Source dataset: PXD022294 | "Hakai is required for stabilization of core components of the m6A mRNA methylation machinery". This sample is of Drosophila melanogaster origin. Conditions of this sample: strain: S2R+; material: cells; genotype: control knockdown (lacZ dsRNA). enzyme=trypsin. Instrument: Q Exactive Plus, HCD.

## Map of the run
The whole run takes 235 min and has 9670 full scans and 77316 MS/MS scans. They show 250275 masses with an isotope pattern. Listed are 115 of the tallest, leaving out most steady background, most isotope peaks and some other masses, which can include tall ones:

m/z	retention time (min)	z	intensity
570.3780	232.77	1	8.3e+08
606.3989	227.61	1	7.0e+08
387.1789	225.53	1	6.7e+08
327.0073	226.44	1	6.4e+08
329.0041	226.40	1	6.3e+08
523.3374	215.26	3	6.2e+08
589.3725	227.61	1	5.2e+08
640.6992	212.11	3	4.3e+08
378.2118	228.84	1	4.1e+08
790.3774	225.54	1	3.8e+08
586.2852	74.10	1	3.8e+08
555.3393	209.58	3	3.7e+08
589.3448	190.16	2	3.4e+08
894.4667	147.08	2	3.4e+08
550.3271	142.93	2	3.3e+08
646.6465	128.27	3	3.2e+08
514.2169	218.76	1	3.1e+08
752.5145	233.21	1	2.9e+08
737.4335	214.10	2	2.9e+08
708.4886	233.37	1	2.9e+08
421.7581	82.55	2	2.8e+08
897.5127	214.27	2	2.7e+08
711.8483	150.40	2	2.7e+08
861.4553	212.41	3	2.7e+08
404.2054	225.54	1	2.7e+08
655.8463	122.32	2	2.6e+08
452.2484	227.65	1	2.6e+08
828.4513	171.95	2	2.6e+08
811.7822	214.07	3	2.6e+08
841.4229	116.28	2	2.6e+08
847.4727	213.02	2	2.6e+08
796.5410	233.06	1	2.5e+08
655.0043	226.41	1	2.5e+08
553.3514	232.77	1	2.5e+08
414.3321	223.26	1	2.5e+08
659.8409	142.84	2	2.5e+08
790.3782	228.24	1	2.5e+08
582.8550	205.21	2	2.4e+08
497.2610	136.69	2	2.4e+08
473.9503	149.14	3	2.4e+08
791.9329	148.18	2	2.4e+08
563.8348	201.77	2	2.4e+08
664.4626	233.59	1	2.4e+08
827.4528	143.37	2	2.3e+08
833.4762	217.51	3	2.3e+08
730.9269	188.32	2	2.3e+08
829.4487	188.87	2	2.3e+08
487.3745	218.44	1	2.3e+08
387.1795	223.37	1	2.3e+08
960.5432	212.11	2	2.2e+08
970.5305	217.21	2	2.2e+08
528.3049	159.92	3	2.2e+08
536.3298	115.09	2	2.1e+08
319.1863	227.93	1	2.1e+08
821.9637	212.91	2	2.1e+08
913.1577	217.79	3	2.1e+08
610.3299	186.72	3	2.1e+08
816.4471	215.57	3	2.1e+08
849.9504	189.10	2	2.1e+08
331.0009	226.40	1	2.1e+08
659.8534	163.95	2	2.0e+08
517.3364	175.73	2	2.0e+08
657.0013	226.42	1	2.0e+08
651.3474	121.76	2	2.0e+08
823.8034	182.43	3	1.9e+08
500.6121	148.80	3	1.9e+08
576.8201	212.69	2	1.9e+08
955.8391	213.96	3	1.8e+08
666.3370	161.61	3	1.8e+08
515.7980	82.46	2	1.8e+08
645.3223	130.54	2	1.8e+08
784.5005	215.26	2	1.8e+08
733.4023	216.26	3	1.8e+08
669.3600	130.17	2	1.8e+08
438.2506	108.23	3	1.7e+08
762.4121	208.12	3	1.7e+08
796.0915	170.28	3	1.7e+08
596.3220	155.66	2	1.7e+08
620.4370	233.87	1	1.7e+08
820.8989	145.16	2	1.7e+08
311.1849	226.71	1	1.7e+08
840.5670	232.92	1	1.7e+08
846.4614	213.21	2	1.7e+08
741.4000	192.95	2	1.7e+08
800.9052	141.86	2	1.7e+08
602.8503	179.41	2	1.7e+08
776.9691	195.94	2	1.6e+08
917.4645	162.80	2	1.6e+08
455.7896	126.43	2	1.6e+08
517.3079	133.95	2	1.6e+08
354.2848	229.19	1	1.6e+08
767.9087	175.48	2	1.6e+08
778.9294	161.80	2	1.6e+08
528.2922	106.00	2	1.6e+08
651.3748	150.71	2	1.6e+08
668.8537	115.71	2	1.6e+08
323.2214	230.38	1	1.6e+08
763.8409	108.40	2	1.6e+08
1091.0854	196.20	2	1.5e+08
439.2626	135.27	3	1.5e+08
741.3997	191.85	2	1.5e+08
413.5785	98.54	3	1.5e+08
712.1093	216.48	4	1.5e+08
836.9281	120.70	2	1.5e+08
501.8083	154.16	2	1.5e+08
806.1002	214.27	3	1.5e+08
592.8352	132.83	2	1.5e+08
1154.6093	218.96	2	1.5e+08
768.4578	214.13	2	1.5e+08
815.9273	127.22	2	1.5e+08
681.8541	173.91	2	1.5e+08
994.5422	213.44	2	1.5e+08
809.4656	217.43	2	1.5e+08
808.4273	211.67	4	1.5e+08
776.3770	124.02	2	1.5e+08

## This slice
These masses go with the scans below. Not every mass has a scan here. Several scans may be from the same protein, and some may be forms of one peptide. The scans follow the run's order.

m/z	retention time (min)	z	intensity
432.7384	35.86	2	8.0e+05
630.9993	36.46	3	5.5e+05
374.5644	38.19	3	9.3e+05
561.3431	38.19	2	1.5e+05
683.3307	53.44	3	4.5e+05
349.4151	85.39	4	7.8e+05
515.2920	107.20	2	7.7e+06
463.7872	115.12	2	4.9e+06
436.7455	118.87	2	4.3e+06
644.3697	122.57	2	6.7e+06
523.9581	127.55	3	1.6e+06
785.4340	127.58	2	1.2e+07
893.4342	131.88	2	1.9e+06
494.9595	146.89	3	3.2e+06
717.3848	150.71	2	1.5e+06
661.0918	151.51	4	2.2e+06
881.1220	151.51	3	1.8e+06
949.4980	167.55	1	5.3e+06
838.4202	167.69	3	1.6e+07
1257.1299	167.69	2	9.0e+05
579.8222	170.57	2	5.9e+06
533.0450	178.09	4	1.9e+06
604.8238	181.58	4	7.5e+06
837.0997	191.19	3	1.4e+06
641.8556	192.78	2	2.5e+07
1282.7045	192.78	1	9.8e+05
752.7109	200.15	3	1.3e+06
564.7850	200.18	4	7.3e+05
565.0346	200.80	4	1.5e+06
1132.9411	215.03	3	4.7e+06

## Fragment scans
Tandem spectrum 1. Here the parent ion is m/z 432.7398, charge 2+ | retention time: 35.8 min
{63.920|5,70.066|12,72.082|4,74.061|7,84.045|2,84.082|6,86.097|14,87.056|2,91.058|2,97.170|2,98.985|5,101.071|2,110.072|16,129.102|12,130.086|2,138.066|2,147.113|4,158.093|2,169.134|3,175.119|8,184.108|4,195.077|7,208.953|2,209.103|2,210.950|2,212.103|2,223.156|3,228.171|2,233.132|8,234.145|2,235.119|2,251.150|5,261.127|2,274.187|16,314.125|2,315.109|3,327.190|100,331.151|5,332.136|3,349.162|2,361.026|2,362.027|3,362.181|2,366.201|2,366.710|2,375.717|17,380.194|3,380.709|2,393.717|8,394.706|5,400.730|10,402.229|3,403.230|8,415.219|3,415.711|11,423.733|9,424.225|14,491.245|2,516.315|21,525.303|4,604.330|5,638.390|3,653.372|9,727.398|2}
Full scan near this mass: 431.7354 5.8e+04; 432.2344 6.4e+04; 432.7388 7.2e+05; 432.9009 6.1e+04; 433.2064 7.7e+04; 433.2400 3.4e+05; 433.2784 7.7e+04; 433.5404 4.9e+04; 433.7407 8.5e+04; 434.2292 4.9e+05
Interpretation: NPHLEVR (prob. 0.99)
Peak identities:
- 175.119: y1
- 274.187: y2
- 403.230: y3
- 516.315: y4
- 653.372: y5
- 327.190: y5++
- 375.717: y6++
- 212.103: b2
- 349.162: b3
- 158.093: y1-NH3
- 366.710: y6-H2O++
- 195.077: b2-NH3
- 331.151: b3-H2O
- 332.136: b3-NH3
- 87.056: a1
- 184.108: a2
- 423.733: precursor-H2O++
- 424.225: precursor-NH3++
- 223.156: int(HL-CO)
- 235.119: int(PH)
- 251.150: int(HL)
- 362.181: int(HLE-H2O)
- 380.194: int(HLE)
- 70.066: P immonium
- 72.082: V immonium
- 84.045: E-H2O immonium
- 86.097: L/I immonium
- 110.072: H immonium

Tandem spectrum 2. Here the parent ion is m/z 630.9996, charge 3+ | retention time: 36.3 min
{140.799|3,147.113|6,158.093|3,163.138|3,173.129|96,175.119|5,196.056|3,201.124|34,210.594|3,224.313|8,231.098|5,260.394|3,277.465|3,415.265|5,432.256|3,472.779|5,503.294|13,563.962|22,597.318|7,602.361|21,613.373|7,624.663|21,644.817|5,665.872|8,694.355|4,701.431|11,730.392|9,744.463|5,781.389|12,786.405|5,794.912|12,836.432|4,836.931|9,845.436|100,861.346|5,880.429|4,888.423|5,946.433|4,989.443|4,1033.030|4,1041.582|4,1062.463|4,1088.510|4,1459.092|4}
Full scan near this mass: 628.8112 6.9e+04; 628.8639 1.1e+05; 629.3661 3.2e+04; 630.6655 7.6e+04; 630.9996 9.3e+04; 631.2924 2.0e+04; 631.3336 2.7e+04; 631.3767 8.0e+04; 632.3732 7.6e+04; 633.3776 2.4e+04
Interpretation: no confident match

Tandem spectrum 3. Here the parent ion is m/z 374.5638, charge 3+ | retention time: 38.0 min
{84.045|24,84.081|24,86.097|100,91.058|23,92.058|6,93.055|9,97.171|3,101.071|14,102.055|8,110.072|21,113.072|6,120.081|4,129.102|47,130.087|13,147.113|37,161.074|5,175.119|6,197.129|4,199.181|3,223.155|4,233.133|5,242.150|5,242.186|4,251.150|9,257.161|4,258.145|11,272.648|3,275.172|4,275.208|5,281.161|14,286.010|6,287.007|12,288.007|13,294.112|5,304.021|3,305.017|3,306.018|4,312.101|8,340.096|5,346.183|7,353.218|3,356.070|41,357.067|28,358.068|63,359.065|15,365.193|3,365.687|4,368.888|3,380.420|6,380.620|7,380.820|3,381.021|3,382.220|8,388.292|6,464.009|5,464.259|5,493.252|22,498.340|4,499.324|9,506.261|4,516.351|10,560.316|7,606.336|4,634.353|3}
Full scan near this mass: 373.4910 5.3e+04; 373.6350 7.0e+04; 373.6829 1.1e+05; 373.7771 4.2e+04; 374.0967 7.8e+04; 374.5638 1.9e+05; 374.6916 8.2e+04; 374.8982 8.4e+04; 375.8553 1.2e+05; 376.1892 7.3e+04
Interpretation: HINQIQLKK (prob. 0.99)
Peak identities:
- 147.113: y1
- 275.208: y2
- 388.292: y3
- 516.351: y4
- 251.150: b2
- 365.193: b3
- 493.252: b4
- 606.336: b5
- 129.102: y1-H2O
- 130.087: y1-NH3
- 498.340: y4-H2O
- 499.324: y4-NH3
- 223.155: a2
- 368.888: precursor-NH3+++
- 84.045: Q-NH3 immonium
- 84.081: K-NH3 immonium
- 86.097: L/I immonium
- 101.071: Q immonium
- 110.072: H immonium

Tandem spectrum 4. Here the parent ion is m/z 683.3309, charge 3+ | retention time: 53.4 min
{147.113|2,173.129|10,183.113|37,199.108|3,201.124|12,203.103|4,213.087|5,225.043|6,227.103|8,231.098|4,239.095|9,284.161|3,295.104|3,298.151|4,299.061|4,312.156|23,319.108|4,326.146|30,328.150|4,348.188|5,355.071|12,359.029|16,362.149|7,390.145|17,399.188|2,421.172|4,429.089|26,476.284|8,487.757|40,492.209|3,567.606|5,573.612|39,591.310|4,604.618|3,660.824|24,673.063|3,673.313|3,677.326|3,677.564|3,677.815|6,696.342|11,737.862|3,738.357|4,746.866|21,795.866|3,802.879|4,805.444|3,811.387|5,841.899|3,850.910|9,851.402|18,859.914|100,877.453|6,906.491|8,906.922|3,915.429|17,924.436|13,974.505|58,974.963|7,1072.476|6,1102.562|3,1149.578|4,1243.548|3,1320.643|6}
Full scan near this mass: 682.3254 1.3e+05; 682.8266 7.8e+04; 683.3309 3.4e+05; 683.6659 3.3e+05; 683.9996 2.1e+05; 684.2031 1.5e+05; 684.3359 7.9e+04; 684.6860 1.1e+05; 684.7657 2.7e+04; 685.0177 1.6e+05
Interpretation: VTEPETAGNNETTLDKSNK (prob. 0.99)
Peak identities:
- 147.113: y1
- 348.188: y3
- 476.284: y4
- 591.310: y5
- 805.444: y7
- 906.491: y8
- 1149.578: y10
- 1320.643: y12
- 660.824: y12++
- 696.342: y13++
- 746.866: y14++
- 811.387: y15++
- 859.914: y16++
- 573.612: y16+++
- 924.436: y17++
- 974.963: y18++
- 201.124: b2
- 1243.548: b12
- 850.910: b16++
- 737.862: y14-H2O++
- 738.357: y14-NH3++
- 802.879: y15-NH3++
- 851.402: y16-NH3++
- 915.429: y17-H2O++
- 183.113: b2-H2O
- 312.156: b3-H2O
- 841.899: b16-H2O++
- 173.129: a2
- 677.326: precursor-H2O+++
- 199.108: int(EP-CO)
- 203.103: int(TT)
- 213.087: int(TE-H2O)
- 227.103: int(EP)
- 231.098: int(TE)
- 328.150: int(TEP)
- 399.188: int(PETA)
Another precursor seems to contribute: GGM(ox)GAPPQSGYVAR/2 at m/z 682.33, with b4 319.108, b5 390.145, y8 877.453, y9 974.505, y11 1102.562

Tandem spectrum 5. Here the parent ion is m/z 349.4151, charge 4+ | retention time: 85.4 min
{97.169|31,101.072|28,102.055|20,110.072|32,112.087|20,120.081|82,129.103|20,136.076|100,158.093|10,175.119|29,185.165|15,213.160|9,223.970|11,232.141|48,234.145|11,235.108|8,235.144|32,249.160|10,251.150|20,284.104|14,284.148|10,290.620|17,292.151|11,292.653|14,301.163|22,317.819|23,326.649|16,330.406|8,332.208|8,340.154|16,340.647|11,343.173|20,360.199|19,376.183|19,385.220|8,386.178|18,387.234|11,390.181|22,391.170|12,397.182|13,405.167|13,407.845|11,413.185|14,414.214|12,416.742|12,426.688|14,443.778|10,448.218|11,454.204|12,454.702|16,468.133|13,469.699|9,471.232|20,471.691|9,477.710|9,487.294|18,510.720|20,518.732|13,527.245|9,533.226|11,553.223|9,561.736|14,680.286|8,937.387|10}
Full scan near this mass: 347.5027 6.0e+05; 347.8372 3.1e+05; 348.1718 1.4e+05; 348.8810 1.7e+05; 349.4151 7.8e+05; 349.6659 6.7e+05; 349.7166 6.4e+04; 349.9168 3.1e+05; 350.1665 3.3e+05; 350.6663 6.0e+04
Interpretation: unknown

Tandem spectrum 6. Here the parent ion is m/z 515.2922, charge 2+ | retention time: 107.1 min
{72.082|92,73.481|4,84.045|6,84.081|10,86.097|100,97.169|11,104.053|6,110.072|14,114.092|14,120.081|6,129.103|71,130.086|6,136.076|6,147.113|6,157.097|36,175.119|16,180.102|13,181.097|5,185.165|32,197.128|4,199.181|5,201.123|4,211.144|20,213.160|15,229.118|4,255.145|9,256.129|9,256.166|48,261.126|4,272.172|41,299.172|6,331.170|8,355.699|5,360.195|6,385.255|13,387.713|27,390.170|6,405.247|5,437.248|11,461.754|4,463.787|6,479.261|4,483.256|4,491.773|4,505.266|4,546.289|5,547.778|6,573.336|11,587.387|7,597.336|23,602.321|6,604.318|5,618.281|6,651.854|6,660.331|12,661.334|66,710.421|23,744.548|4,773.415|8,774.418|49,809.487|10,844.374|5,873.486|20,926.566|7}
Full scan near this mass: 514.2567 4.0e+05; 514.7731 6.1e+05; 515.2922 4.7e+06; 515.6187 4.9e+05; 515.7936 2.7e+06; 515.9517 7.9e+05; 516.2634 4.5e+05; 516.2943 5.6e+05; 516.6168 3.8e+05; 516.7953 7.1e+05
Interpretation: GVVIM(ox)ELPR (prob. 0.99)
Peak identities:
- 175.119: y1
- 272.172: y2
- 385.255: y3
- 661.334: y5
- 331.170: y5++
- 774.418: y6
- 387.713: y6++
- 873.486: y7
- 437.248: y7++
- 157.097: b2
- 256.166: b3
- 255.145: y2-NH3
- 597.336: y5-CH4SO
- 299.172: y5-CH4SO++
- 710.421: y6-CH4SO
- 809.487: y7-CH4SO
- 405.247: y7-CH4SO++
- 129.103: a2
- 185.165: int(VI-CO)
- 211.144: int(LP)
- 213.160: int(VI)
- 261.126: int(IM(ox))
- 360.195: int(VIM(ox))
- 390.170: int(IM(ox)E)
- 72.082: V immonium
- 84.045: E-H2O immonium
- 86.097: L/I immonium
- 104.053: M immonium

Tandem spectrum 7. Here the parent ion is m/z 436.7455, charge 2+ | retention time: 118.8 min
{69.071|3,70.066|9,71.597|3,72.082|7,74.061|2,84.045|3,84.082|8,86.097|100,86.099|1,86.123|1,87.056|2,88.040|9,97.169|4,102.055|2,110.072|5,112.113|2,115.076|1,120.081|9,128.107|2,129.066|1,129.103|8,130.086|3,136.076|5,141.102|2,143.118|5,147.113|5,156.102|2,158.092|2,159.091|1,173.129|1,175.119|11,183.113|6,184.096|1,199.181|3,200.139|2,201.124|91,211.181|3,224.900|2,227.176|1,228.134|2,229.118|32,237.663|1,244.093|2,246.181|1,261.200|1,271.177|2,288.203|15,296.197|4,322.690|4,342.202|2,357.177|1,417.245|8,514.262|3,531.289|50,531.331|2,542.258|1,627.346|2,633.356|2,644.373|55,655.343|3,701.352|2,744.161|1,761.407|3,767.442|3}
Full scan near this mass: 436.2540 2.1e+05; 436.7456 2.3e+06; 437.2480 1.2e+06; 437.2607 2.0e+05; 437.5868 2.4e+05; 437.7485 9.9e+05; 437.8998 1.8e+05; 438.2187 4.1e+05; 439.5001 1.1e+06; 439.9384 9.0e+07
Interpretation: DLINELR (prob. 0.95)
Peak identities:
- 175.119: y1
- 288.203: y2
- 417.245: y3
- 531.289: y4
- 644.373: y5
- 322.690: y5++
- 229.118: b2
- 342.202: b3
- 158.092: y1-NH3
- 271.177: y2-NH3
- 514.262: y4-NH3
- 627.346: y5-NH3
- 88.040: a1
- 201.124: a2
- 199.181: int(LI-CO)
- 200.139: int(IN-CO)
- 227.176: int(LI)
- 228.134: int(IN)
- 244.093: int(NE)
- 357.177: int(INE)
- 84.045: E-H2O immonium
- 86.097: L/I immonium
- 87.056: N immonium
- 102.055: E immonium

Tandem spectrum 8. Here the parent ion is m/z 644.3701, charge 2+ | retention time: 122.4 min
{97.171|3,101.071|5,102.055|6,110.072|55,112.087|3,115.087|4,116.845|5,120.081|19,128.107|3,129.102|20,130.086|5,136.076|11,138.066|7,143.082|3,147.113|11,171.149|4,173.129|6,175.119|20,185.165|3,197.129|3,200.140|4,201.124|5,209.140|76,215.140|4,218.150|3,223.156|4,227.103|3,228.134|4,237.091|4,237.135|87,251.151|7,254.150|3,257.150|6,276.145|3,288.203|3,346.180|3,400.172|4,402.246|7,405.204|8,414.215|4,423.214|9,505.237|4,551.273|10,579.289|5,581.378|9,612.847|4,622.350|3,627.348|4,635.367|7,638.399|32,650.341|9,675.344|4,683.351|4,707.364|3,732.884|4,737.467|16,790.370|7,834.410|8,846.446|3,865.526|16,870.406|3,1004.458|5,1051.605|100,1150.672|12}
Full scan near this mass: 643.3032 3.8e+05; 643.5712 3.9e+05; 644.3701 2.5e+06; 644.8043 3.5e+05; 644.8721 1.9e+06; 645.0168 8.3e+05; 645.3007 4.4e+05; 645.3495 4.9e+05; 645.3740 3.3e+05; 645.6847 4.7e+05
Interpretation: HVWQVGPPVLR (prob. 0.99)
Peak identities:
- 175.119: y1
- 288.203: y2
- 581.378: y5
- 638.399: y6
- 737.467: y7
- 865.526: y8
- 1051.605: y9
- 1150.672: y10
- 237.135: b2
- 423.214: b3
- 551.273: b4
- 650.341: b5
- 707.364: b6
- 405.204: b3-H2O
- 209.140: a2
- 622.350: a5
- 635.367: precursor-H2O++
- 197.129: int(PV)
- 200.140: int(QV-CO)
- 228.134: int(QV)
- 254.150: int(VGP)
- 414.215: int(VWQ)
- 101.071: Q immonium
- 110.072: H immonium
- 112.087: R-NH3 immonium

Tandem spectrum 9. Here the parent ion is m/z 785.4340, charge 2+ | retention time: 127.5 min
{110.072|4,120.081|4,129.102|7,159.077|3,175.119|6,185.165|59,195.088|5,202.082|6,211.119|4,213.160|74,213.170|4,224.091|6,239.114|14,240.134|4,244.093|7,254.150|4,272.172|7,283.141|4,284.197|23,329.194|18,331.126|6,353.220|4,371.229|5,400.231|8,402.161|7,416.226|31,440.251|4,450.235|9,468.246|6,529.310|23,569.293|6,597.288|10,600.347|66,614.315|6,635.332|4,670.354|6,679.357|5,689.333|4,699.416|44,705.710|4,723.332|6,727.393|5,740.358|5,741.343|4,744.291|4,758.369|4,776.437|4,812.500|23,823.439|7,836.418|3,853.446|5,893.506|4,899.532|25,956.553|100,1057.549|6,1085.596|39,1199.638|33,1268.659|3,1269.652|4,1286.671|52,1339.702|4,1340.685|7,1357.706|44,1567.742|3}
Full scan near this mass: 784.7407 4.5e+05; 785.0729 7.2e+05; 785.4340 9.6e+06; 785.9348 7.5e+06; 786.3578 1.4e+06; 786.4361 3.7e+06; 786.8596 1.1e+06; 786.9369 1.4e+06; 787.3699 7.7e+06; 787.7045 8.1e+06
Interpretation: VLASNEGSLVALSGPR (prob. 0.99)
Peak identities:
- 175.119: y1
- 272.172: y2
- 329.194: y3
- 416.226: y4
- 529.310: y5
- 600.347: y6
- 699.416: y7
- 812.500: y8
- 899.532: y9
- 956.553: y10
- 1085.596: y11
- 1199.638: y12
- 1286.671: y13
- 1357.706: y14
- 679.357: y14++
- 213.160: b2
- 284.197: b3
- 371.229: b4
- 614.315: b6
- 758.369: b8
- 1268.659: y13-H2O
- 1269.652: y13-NH3
- 635.332: y13-NH3++
- 1339.702: y14-H2O
- 1340.685: y14-NH3
- 670.354: y14-H2O++
- 727.393: y15-NH3++
- 353.220: b4-H2O
- 468.246: b5-NH3
- 597.288: b6-NH3
- 740.358: b8-H2O
- 741.343: b8-NH3
- 853.446: b9-H2O
- 185.165: a2
- 776.437: precursor-H2O++
- 159.077: int(AS)
- 202.082: int(SN)
- 244.093: int(NE)
- 331.126: int(SNE)
- 402.161: int(ASNE)

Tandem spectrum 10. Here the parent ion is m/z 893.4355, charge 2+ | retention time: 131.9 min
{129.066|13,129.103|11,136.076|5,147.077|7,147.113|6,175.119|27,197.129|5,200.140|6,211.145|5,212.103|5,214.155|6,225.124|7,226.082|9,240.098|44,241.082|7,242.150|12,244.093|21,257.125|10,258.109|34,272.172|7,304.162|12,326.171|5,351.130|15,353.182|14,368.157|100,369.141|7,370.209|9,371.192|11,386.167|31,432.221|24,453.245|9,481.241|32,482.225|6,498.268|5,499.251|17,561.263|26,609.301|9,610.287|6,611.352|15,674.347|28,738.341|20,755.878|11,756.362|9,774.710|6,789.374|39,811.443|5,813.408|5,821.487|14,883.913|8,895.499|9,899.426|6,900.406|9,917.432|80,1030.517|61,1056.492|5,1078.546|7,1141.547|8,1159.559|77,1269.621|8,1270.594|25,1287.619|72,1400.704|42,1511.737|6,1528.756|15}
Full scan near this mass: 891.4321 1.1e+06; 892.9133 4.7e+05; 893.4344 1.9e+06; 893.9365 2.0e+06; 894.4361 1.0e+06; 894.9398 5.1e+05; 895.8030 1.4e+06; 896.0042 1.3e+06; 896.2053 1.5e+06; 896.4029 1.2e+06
Interpretation: EQQLQEIQDLEQER (prob. 0.99)
Peak identities:
- 175.119: y1
- 304.162: y2
- 432.221: y3
- 561.263: y4
- 674.347: y5
- 789.374: y6
- 917.432: y7
- 1030.517: y8
- 1159.559: y9
- 1287.619: y10
- 1400.704: y11
- 1528.756: y12
- 258.109: b2
- 386.167: b3
- 499.251: b4
- 899.426: y7-H2O
- 900.406: y7-NH3
- 1141.547: y9-H2O
- 1270.594: y10-NH3
- 1511.737: y12-NH3
- 755.878: y12-H2O++
- 240.098: b2-H2O
- 241.082: b2-NH3
- 368.157: b3-H2O
- 369.141: b3-NH3
- 481.241: b4-H2O
- 482.225: b4-NH3
- 609.301: b5-H2O
- 610.287: b5-NH3
- 738.341: b6-H2O
- 214.155: int(QL-CO)
- 242.150: int(QL)
- 244.093: int(QD)
- 257.125: int(QQ)
- 353.182: int(LQE-H2O)
- 370.209: int(QQL)
- 371.192: int(LQE)
- 498.268: int(QQLQ)

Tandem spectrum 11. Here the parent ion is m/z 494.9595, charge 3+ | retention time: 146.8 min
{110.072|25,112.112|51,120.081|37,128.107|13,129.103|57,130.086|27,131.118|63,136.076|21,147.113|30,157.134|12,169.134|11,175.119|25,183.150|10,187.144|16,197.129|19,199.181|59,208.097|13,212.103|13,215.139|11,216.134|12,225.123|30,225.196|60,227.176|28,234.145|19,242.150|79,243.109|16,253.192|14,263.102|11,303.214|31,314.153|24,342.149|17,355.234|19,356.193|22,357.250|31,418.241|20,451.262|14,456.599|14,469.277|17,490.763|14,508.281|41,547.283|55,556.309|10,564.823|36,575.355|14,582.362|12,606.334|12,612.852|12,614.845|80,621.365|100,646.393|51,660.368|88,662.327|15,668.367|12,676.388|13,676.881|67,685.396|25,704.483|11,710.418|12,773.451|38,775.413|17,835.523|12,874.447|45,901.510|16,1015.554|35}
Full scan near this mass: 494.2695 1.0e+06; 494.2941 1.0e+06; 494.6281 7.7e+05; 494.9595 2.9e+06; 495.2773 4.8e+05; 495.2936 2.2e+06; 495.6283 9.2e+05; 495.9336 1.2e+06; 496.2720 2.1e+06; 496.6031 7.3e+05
Interpretation: LQLINQLIEDRK (prob. 0.99)
Peak identities:
- 147.113: y1
- 303.214: y2
- 418.241: y3
- 547.283: y4
- 660.368: y5
- 773.451: y6
- 901.510: y7
- 451.262: y7++
- 1015.554: y8
- 508.281: y8++
- 564.823: y9++
- 621.365: y10++
- 685.396: y11++
- 242.150: b2
- 355.234: b3
- 582.362: b5
- 710.418: b6
- 129.103: y1-H2O
- 130.086: y1-NH3
- 556.309: y9-NH3++
- 612.852: y10-NH3++
- 676.388: y11-H2O++
- 676.881: y11-NH3++
- 225.123: b2-NH3
- 199.181: int(LI-CO)
- 227.176: int(LI)
- 243.109: int(NQ)
- 356.193: int(INQ)
- 469.277: int(QLIN)

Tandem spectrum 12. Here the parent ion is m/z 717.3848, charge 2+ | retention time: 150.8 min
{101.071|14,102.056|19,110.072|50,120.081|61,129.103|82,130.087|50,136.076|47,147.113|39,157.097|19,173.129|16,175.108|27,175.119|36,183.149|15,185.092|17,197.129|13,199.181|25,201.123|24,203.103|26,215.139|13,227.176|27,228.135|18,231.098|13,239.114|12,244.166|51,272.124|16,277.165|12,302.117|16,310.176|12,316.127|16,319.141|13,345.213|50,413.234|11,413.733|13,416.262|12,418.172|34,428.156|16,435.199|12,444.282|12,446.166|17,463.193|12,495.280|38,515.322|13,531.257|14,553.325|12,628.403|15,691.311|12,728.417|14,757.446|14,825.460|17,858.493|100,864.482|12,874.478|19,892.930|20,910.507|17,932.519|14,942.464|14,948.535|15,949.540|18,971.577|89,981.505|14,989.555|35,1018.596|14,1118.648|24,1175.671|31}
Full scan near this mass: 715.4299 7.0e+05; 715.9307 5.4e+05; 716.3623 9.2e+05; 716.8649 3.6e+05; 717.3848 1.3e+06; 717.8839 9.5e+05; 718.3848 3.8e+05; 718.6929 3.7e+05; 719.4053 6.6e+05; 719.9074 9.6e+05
Interpretation: GSNGFITELAVTPK (prob. 0.99)
Peak identities:
- 147.113: y1
- 244.166: y2
- 345.213: y3
- 444.282: y4
- 515.322: y5
- 628.403: y6
- 757.446: y7
- 858.493: y8
- 971.577: y9
- 1118.648: y10
- 1175.671: y11
- 316.127: b4
- 463.193: b5
- 129.103: y1-H2O
- 130.087: y1-NH3
- 446.166: b5-NH3
- 435.199: a5
- 319.141: int(NGF)
- 102.056: E immonium
- 120.081: F immonium

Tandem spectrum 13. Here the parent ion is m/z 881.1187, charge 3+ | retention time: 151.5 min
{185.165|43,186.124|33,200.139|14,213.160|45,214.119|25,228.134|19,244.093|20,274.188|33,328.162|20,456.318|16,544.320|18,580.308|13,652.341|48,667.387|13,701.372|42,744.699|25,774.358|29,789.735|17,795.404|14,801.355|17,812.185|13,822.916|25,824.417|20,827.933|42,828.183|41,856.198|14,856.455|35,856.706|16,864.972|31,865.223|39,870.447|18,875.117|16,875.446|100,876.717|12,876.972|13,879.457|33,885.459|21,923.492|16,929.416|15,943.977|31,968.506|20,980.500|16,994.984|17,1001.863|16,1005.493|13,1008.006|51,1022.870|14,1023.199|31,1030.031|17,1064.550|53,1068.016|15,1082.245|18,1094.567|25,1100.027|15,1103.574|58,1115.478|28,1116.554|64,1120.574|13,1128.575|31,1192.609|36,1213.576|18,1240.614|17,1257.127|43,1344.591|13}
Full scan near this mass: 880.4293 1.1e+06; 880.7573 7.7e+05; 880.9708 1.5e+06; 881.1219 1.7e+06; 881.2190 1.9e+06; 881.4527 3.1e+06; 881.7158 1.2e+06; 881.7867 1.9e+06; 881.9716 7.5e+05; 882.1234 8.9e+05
Interpretation: KEQQLQEIQDLEQERELISER (prob. 0.99)
Peak identities:
- 580.308: y9++
- 701.372: y11++
- 822.916: y13++
- 879.457: y14++
- 943.977: y15++
- 1008.006: y16++
- 1064.550: y17++
- 1128.575: y18++
- 1192.609: y19++
- 795.404: y19+++
- 1257.127: y20++
- 1240.614: b10
- 870.447: y14-H2O++
- 980.500: b8-NH3
- 875.117: precursor-H2O+++
- 875.446: precursor-NH3+++
Another precursor seems to contribute: NVNISC(nem)KPLTVTQGEQC(nem)SPDVR/3 at m/z 880.09, with b2 214.119, y2 274.188, b3 328.162, y6 801.355, y7 929.416, b9 1094.567, y9 1115.478, y11 1344.591

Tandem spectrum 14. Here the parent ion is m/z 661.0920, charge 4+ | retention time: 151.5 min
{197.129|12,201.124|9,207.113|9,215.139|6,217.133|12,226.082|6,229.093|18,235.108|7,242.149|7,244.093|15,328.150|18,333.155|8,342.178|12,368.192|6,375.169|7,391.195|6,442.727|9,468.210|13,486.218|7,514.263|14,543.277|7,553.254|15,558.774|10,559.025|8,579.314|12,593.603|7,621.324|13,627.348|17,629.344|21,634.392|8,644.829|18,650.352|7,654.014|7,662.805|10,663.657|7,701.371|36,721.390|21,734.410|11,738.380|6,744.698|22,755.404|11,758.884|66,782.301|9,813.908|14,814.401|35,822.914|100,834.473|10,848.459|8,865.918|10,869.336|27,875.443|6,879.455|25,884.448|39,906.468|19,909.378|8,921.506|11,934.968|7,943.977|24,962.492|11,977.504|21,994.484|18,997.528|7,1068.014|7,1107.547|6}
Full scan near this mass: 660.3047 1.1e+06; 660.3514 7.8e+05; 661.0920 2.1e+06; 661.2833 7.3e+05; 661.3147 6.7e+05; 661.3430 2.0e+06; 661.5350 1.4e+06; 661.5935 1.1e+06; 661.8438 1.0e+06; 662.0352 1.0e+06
Same neutral mass as scan 13, in a different charge state and at about the same time. The peaks in common include scan 13's y11++, y13++, y14++ and y15++.
Interpretation: KEQQLQEIQDLEQERELISER (prob. 0.90)
Peak identities:
- 391.195: y3
- 644.829: y10++
- 701.371: y11++
- 758.884: y12++
- 822.914: y13++
- 879.455: y14++
- 943.977: y15++
- 514.263: b4
- 627.348: b5
- 755.404: b6
- 884.448: b7
- 442.727: b7++
- 997.528: b8
- 813.908: y13-H2O++
- 814.401: y13-NH3++
- 934.968: y15-H2O++
- 368.192: b3-H2O
- 738.380: b6-NH3
- 201.124: int(IS)
- 242.149: int(QL)
- 244.093: int(QD)
- 486.218: int(EIQD)
Another precursor seems to contribute: KLSEYINNFSDEYC(nem)K/3 at m/z 659.97, with y2 375.169, b5 621.324, b6 734.410, y5 782.301, y6 869.336, b8 962.492

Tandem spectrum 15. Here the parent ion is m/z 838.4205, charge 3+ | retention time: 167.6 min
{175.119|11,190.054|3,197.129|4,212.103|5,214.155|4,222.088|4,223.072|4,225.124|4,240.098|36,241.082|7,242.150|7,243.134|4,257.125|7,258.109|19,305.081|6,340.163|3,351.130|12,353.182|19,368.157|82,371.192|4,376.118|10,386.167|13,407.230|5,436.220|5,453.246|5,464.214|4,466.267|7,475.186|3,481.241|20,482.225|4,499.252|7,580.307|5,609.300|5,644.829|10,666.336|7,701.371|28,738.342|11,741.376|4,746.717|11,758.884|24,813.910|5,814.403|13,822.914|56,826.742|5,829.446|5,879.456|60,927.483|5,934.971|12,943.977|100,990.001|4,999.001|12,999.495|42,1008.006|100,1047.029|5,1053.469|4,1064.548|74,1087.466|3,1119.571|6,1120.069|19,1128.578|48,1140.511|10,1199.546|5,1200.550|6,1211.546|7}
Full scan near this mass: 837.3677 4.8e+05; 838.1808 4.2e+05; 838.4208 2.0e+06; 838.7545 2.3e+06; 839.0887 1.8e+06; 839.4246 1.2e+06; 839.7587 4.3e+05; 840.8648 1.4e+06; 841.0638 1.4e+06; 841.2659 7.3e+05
Compared with scan 13, this peptide measures about 128.09 Da lighter. Recurring here: scan 13's y9++, y11++, y13++, y14++, y15++, y16++, y17++ and y18++.
Interpretation: EQQLQEIQDLEQERELISER (prob. 0.99)
Peak identities:
- 175.119: y1
- 580.307: y9++
- 644.829: y10++
- 701.371: y11++
- 758.884: y12++
- 822.914: y13++
- 879.456: y14++
- 943.977: y15++
- 1008.006: y16++
- 1064.548: y17++
- 1128.578: y18++
- 258.109: b2
- 386.167: b3
- 499.252: b4
- 813.910: y13-H2O++
- 814.403: y13-NH3++
- 934.971: y15-H2O++
- 999.001: y16-H2O++
- 999.495: y16-NH3++
- 1119.571: y18-H2O++
- 1120.069: y18-NH3++
- 240.098: b2-H2O
- 241.082: b2-NH3
- 368.157: b3-H2O
- 481.241: b4-H2O
- 482.225: b4-NH3
- 609.300: b5-H2O
- 738.342: b6-H2O
- 214.155: int(QL-CO)
- 225.124: int(EI-H2O)
- 242.150: int(QL)
- 243.134: int(EI)
- 257.125: int(QQ)
- 353.182: int(LQE-H2O)
- 371.192: int(LQE)

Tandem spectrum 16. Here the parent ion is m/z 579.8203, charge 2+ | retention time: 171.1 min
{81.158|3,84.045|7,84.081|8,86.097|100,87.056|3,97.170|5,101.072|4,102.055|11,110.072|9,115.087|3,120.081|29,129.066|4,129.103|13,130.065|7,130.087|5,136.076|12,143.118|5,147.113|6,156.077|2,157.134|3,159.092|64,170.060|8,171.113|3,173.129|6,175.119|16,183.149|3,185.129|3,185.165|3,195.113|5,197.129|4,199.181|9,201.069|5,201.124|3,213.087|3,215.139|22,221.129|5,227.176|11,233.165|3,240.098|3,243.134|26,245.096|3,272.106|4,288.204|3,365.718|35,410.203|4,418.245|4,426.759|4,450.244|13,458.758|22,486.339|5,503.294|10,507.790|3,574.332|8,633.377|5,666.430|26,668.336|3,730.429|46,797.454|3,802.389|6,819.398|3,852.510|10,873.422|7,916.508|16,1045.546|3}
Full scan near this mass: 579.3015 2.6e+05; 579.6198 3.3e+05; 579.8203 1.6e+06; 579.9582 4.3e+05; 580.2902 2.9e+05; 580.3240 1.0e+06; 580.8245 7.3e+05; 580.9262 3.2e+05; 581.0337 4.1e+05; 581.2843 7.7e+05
Interpretation: IEWPM(ox)VVLR (prob. 0.99)
Peak identities:
- 175.119: y1
- 288.204: y2
- 486.339: y4
- 633.377: y5
- 730.429: y6
- 365.718: y6++
- 916.508: y7
- 458.758: y7++
- 1045.546: y8
- 243.134: b2
- 666.430: y6-CH4SO
- 852.510: y7-CH4SO
- 426.759: y7-CH4SO++
- 450.244: y7-NH3++
- 215.139: a2
- 245.096: int(PM(ox))
- 84.045: E-H2O immonium
- 86.097: L/I immonium
- 102.055: E immonium
- 159.092: W immonium

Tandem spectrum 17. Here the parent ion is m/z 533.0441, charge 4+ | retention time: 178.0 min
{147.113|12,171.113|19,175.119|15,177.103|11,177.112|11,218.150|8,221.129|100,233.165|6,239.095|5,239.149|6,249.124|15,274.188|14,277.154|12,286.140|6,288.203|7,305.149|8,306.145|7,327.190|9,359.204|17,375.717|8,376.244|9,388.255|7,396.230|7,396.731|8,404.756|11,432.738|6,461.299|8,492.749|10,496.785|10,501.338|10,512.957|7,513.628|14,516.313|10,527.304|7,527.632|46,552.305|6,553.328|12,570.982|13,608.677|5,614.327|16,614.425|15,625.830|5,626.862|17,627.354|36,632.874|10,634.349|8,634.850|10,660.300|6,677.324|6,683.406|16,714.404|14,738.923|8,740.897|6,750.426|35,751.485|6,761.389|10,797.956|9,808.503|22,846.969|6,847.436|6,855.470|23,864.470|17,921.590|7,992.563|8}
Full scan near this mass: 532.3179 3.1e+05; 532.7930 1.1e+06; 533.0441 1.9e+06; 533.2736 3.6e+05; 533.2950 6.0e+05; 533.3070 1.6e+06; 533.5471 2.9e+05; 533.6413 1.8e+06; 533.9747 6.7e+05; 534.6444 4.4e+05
Interpretation: TFGLDTQLFLKNPHLEVR at M+1 (prob. 0.99)
Peak identities:
- 175.119: y1
- 274.188: y2
- 516.313: y4
- 327.190: y5++
- 750.426: y6
- 375.717: y6++
- 864.470: y7
- 432.738: y7++
- 992.563: y8
- 496.785: y8++
- 553.328: y9++
- 626.862: y10++
- 683.406: y11++
- 797.956: y13++
- 855.470: y14++
- 627.354: y16+++
- 249.124: b2
- 306.145: b3
- 847.436: y7-NH3
- 738.923: y12-NH3++
- 221.129: a2
- 171.113: int(GL)
- 286.140: int(GLD)

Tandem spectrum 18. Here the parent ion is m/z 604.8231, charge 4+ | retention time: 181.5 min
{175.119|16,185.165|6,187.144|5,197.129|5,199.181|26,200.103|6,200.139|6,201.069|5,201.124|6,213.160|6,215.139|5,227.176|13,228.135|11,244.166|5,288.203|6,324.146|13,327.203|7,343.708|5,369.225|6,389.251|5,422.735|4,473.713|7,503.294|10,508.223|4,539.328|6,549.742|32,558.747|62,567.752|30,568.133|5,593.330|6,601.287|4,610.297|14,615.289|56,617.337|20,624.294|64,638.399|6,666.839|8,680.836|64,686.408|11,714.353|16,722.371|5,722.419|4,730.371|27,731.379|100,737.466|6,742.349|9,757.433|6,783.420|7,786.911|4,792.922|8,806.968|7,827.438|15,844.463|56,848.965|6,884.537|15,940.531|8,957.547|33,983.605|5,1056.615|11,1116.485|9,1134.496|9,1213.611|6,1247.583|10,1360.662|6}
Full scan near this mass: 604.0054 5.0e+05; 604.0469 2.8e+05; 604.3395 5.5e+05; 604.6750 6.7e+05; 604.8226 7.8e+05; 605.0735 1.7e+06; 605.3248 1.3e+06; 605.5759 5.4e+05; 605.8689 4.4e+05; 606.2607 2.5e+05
Interpretation: WHPHSVSDSTLLVLLNNNTIR (prob. 0.99)
Peak identities:
- 175.119: y1
- 288.203: y2
- 389.251: y3
- 503.294: y4
- 617.337: y5
- 731.379: y6
- 844.463: y7
- 422.735: y7++
- 957.547: y8
- 1056.615: y9
- 324.146: b2
- 473.713: b8++
- 1134.496: b10
- 567.752: b10++
- 1247.583: b11
- 624.294: b11++
- 1360.662: b12
- 680.836: b12++
- 730.371: b13++
- 786.911: b14++
- 714.353: y6-NH3
- 827.438: y7-NH3
- 508.223: b9-H2O++
- 1116.485: b10-H2O
- 558.747: b10-H2O++
- 615.289: b11-H2O++
- 185.165: int(LV-CO)
- 187.144: int(TL-CO)
- 197.129: int(TL-H2O)
- 199.181: int(LL-CO)
- 200.139: int(LN-CO)
- 213.160: int(LV)
- 215.139: int(TL)
- 227.176: int(LL)
- 228.135: int(LN)

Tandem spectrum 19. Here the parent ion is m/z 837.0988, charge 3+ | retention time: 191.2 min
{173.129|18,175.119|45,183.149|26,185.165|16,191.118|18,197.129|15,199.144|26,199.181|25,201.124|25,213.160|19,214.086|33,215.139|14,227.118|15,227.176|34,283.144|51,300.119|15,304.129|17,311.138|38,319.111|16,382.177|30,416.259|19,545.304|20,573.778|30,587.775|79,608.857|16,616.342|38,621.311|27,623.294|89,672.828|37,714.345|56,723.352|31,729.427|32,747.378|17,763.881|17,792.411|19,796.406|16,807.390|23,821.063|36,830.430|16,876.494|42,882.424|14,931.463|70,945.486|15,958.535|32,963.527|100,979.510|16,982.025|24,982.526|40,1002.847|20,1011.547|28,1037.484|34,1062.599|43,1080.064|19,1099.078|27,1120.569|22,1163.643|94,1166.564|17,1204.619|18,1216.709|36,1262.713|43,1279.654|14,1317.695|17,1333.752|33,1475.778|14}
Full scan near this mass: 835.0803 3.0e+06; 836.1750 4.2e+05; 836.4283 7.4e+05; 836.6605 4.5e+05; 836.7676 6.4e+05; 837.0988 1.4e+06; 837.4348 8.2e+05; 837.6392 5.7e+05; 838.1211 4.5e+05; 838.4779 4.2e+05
Interpretation: YFAYHNAGLHAVTVSFIAELQR at M+2 (prob. 0.99)
Peak identities:
- 175.119: y1
- 416.259: y3
- 545.304: y4
- 616.342: y5
- 729.427: y6
- 876.494: y7
- 963.527: y8
- 1062.599: y9
- 1163.643: y10
- 1262.713: y11
- 1333.752: y12
- 982.025: y18++
- 1099.078: y20++
- 311.138: b2
- 382.177: b3
- 1037.484: b9
- 587.775: b10++
- 623.294: b11++
- 672.828: b12++
- 723.352: b13++
- 714.345: b13-H2O++
- 763.881: b14-H2O++
- 807.390: b15-H2O++
- 283.144: a2
- 830.430: precursor-H2O+++
- 173.129: int(VT-CO)
- 201.124: int(VT)
- 982.526: y18++ iso1

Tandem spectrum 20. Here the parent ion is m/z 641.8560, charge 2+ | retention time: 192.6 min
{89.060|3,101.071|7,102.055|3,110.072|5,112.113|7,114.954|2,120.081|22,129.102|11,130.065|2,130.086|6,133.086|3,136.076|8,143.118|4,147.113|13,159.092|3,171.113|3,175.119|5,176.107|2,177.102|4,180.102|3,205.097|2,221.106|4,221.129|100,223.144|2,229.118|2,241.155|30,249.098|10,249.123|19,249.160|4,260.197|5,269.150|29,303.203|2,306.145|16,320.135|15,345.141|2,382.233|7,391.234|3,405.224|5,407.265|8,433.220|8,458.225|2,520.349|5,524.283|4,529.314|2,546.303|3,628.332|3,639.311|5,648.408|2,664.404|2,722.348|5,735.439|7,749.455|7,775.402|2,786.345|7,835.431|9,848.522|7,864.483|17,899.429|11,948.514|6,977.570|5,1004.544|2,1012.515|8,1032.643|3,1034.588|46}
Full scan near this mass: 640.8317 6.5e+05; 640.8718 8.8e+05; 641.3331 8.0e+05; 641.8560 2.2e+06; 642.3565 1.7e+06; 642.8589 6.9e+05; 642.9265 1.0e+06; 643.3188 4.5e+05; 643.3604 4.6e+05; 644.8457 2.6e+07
Interpretation: TFGLDTQLFLK (prob. 0.99)
Peak identities:
- 147.113: y1
- 260.197: y2
- 407.265: y3
- 520.349: y4
- 648.408: y5
- 749.455: y6
- 864.483: y7
- 977.570: y8
- 1034.588: y9
- 249.123: b2
- 306.145: b3
- 129.102: y1-H2O
- 130.086: y1-NH3
- 221.129: a2
- 143.118: int(GL-CO)
- 171.113: int(GL)
- 177.102: int(FG-CO)
- 205.097: int(FG)
- 229.118: int(LD)
- 345.141: int(DTQ)
- 458.225: int(LDTQ)
- 101.071: Q immonium
- 120.081: F immonium

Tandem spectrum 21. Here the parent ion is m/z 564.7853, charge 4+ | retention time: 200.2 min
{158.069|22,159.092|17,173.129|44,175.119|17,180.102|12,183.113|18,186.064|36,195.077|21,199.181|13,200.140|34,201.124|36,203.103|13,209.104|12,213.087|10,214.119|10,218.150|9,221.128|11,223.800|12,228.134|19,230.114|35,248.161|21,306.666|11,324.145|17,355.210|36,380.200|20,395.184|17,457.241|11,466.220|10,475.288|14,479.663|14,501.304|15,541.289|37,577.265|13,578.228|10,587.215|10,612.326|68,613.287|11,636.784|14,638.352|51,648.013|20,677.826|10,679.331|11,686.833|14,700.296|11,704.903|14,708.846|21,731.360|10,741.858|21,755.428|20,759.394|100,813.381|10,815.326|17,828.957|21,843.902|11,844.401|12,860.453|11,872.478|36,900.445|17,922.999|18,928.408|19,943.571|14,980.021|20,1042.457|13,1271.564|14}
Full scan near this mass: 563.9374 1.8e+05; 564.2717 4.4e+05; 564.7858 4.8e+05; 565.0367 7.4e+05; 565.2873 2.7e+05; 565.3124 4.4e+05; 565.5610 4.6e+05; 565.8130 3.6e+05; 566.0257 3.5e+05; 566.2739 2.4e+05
Interpretation: TQNLLDC(nem)KDDLLFAWHAK (prob. 0.99)
Peak identities:
- 218.150: y2
- 355.210: y3
- 541.289: y4
- 612.326: y5
- 306.666: y5++
- 759.394: y6
- 380.200: y6++
- 872.478: y7
- 843.902: y13++
- 900.445: y14++
- 230.114: b2
- 457.241: b4
- 1271.564: b10
- 200.140: y2-H2O
- 201.124: y2-NH3
- 213.087: b2-NH3
- 395.184: int(AWH)
- 466.220: int(AWHA)
- 587.215: int(DC(nem)KD)
- 159.092: W immonium
- 844.401: y13++ iso1

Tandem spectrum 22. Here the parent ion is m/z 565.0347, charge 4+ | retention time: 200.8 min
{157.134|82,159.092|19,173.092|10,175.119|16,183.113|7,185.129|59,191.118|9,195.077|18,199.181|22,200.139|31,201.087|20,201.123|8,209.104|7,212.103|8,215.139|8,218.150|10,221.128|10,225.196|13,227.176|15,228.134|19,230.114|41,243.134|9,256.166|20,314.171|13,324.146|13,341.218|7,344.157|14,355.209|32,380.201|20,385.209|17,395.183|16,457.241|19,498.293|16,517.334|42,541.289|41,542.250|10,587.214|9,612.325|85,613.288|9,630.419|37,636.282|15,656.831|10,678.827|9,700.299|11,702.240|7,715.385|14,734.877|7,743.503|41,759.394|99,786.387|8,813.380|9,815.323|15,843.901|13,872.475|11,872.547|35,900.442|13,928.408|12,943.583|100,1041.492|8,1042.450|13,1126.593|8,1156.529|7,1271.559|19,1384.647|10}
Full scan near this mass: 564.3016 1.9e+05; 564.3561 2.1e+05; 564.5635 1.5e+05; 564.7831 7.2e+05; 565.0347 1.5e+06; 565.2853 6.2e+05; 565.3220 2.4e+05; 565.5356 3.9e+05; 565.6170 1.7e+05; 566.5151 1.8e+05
Interpretation: TQNLLDC(nem)KDDLLFAWHAK at M+1 (prob. 0.99)
Peak identities:
- 218.150: y2
- 355.209: y3
- 541.289: y4
- 612.325: y5
- 759.394: y6
- 380.201: y6++
- 872.475: y7
- 786.387: y12++
- 843.901: y13++
- 900.442: y14++
- 230.114: b2
- 344.157: b3
- 457.241: b4
- 1156.529: b9
- 1271.559: b10
- 636.282: b10++
- 1384.647: b11
- 200.139: y2-H2O
- 201.123: y2-NH3
- 212.103: b2-H2O
- 341.218: int(NLL)
- 395.183: int(AWH)
- 542.250: int(FAWH)
- 587.214: int(DC(nem)KD)
- 159.092: W immonium

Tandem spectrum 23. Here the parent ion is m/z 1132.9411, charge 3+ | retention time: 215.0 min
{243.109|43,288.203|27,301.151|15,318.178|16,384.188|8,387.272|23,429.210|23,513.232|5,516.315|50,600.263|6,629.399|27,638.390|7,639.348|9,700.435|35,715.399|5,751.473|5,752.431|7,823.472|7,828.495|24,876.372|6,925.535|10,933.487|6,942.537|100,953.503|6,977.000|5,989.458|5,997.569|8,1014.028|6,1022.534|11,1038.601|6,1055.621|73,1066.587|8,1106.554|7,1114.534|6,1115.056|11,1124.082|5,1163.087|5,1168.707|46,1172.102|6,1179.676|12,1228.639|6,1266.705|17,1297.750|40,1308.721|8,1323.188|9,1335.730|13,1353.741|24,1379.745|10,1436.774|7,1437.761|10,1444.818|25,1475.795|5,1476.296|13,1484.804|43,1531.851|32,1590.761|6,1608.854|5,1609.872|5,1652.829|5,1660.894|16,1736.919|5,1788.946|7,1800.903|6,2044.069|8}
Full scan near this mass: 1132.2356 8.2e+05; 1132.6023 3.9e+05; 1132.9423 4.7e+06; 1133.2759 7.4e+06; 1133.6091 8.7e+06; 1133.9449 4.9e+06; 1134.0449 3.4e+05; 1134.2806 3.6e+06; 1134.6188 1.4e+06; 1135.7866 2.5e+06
Interpretation: SVNQPILADKLSSPSAQESFELLNQAIEVLR (prob. 0.99)
Peak identities:
- 288.203: y2
- 387.272: y3
- 516.315: y4
- 629.399: y5
- 700.435: y6
- 828.495: y7
- 942.537: y8
- 1055.621: y9
- 1168.707: y10
- 1297.750: y11
- 1444.818: y12
- 1531.851: y13
- 1660.894: y14
- 1788.946: y15
- 2044.069: y18
- 1022.534: y18++
- 1323.188: y24++
- 1379.745: y25++
- 1484.804: y27++
- 301.151: b3
- 429.210: b4
- 639.348: b6
- 752.431: b7
- 823.472: b8
- 1066.587: b10
- 1179.676: b11
- 1266.705: b12
- 1353.741: b13
- 1608.854: b16
- 1736.919: b17
- 933.487: b18++
- 977.000: b19++
- 1115.056: b21++
- 1038.601: y9-NH3
- 1014.028: y18-NH3++
- 1475.795: y27-H2O++
- 1476.296: y27-NH3++
- 1335.730: b13-H2O
- 1163.087: b22-NH3++
- 243.109: int(NQ)
- 384.188: int(PSAQ)
- 513.232: int(PSAQE)
- 600.263: int(PSAQES)
- 638.390: int(PILADK)

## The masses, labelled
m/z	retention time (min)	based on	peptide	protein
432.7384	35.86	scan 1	NPHLEVR	mbo
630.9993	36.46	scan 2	unknown	-
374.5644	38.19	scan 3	HINQIQLKK	mbo
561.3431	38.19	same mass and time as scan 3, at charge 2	HINQIQLKK	mbo
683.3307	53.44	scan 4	VTEPETAGNNETTLDKSNK	mbo
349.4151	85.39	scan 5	unknown	-
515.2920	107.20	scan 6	GVVIM(ox)ELPR	mbo
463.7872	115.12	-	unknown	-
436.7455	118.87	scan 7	DLINELR	mbo
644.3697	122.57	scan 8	HVWQVGPPVLR	mbo
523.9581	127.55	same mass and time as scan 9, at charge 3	VLASNEGSLVALSGPR	mbo
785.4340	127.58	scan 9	VLASNEGSLVALSGPR	mbo
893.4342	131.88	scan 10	EQQLQEIQDLEQER	mbo
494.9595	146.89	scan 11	LQLINQLIEDRK	BOD1
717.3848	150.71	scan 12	GSNGFITELAVTPK	BOD1
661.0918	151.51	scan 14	KEQQLQEIQDLEQERELISER	mbo
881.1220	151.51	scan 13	KEQQLQEIQDLEQERELISER	mbo
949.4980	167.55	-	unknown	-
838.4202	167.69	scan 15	EQQLQEIQDLEQERELISER	mbo
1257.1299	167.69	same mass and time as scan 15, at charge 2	EQQLQEIQDLEQERELISER	mbo
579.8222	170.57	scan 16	IEWPM(ox)VVLR	mbo
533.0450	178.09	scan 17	TFGLDTQLFLKNPHLEVR at M+1	mbo
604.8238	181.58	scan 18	WHPHSVSDSTLLVLLNNNTIR	mbo
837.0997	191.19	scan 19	YFAYHNAGLHAVTVSFIAELQR at M+2	mbo
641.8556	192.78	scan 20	TFGLDTQLFLK	mbo
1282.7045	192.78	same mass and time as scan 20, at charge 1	TFGLDTQLFLK	mbo
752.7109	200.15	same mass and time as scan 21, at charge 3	TQNLLDC(nem)KDDLLFAWHAK	mbo
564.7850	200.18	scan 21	TQNLLDC(nem)KDDLLFAWHAK	mbo
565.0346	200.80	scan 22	TQNLLDC(nem)KDDLLFAWHAK at M+1	mbo
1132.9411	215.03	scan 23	SVNQPILADKLSSPSAQESFELLNQAIEVLR	mbo

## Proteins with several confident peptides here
- Scans 1, 3, 4, 6, 7, 8, 9, 10, 13, 14, 15, 16, 17, 18, 19, 20, 21, 22 and 23: 17 peptides of Nuclear pore complex protein Nup88 (mbo, Q9GYU8). These scans cover residues 28-45, 82-106, 125-142, 146-166, 175-185, 212-230, 244-252, 373-401, 503-533 and 550-578 of its 702 residues.
- Scans 11 and 12: 2 peptides of Biorientation defective 1, isoform E (BOD1, A0A0B4KHZ9). These scans cover residues 514-527 and 1003-1014 of its 1151 residues.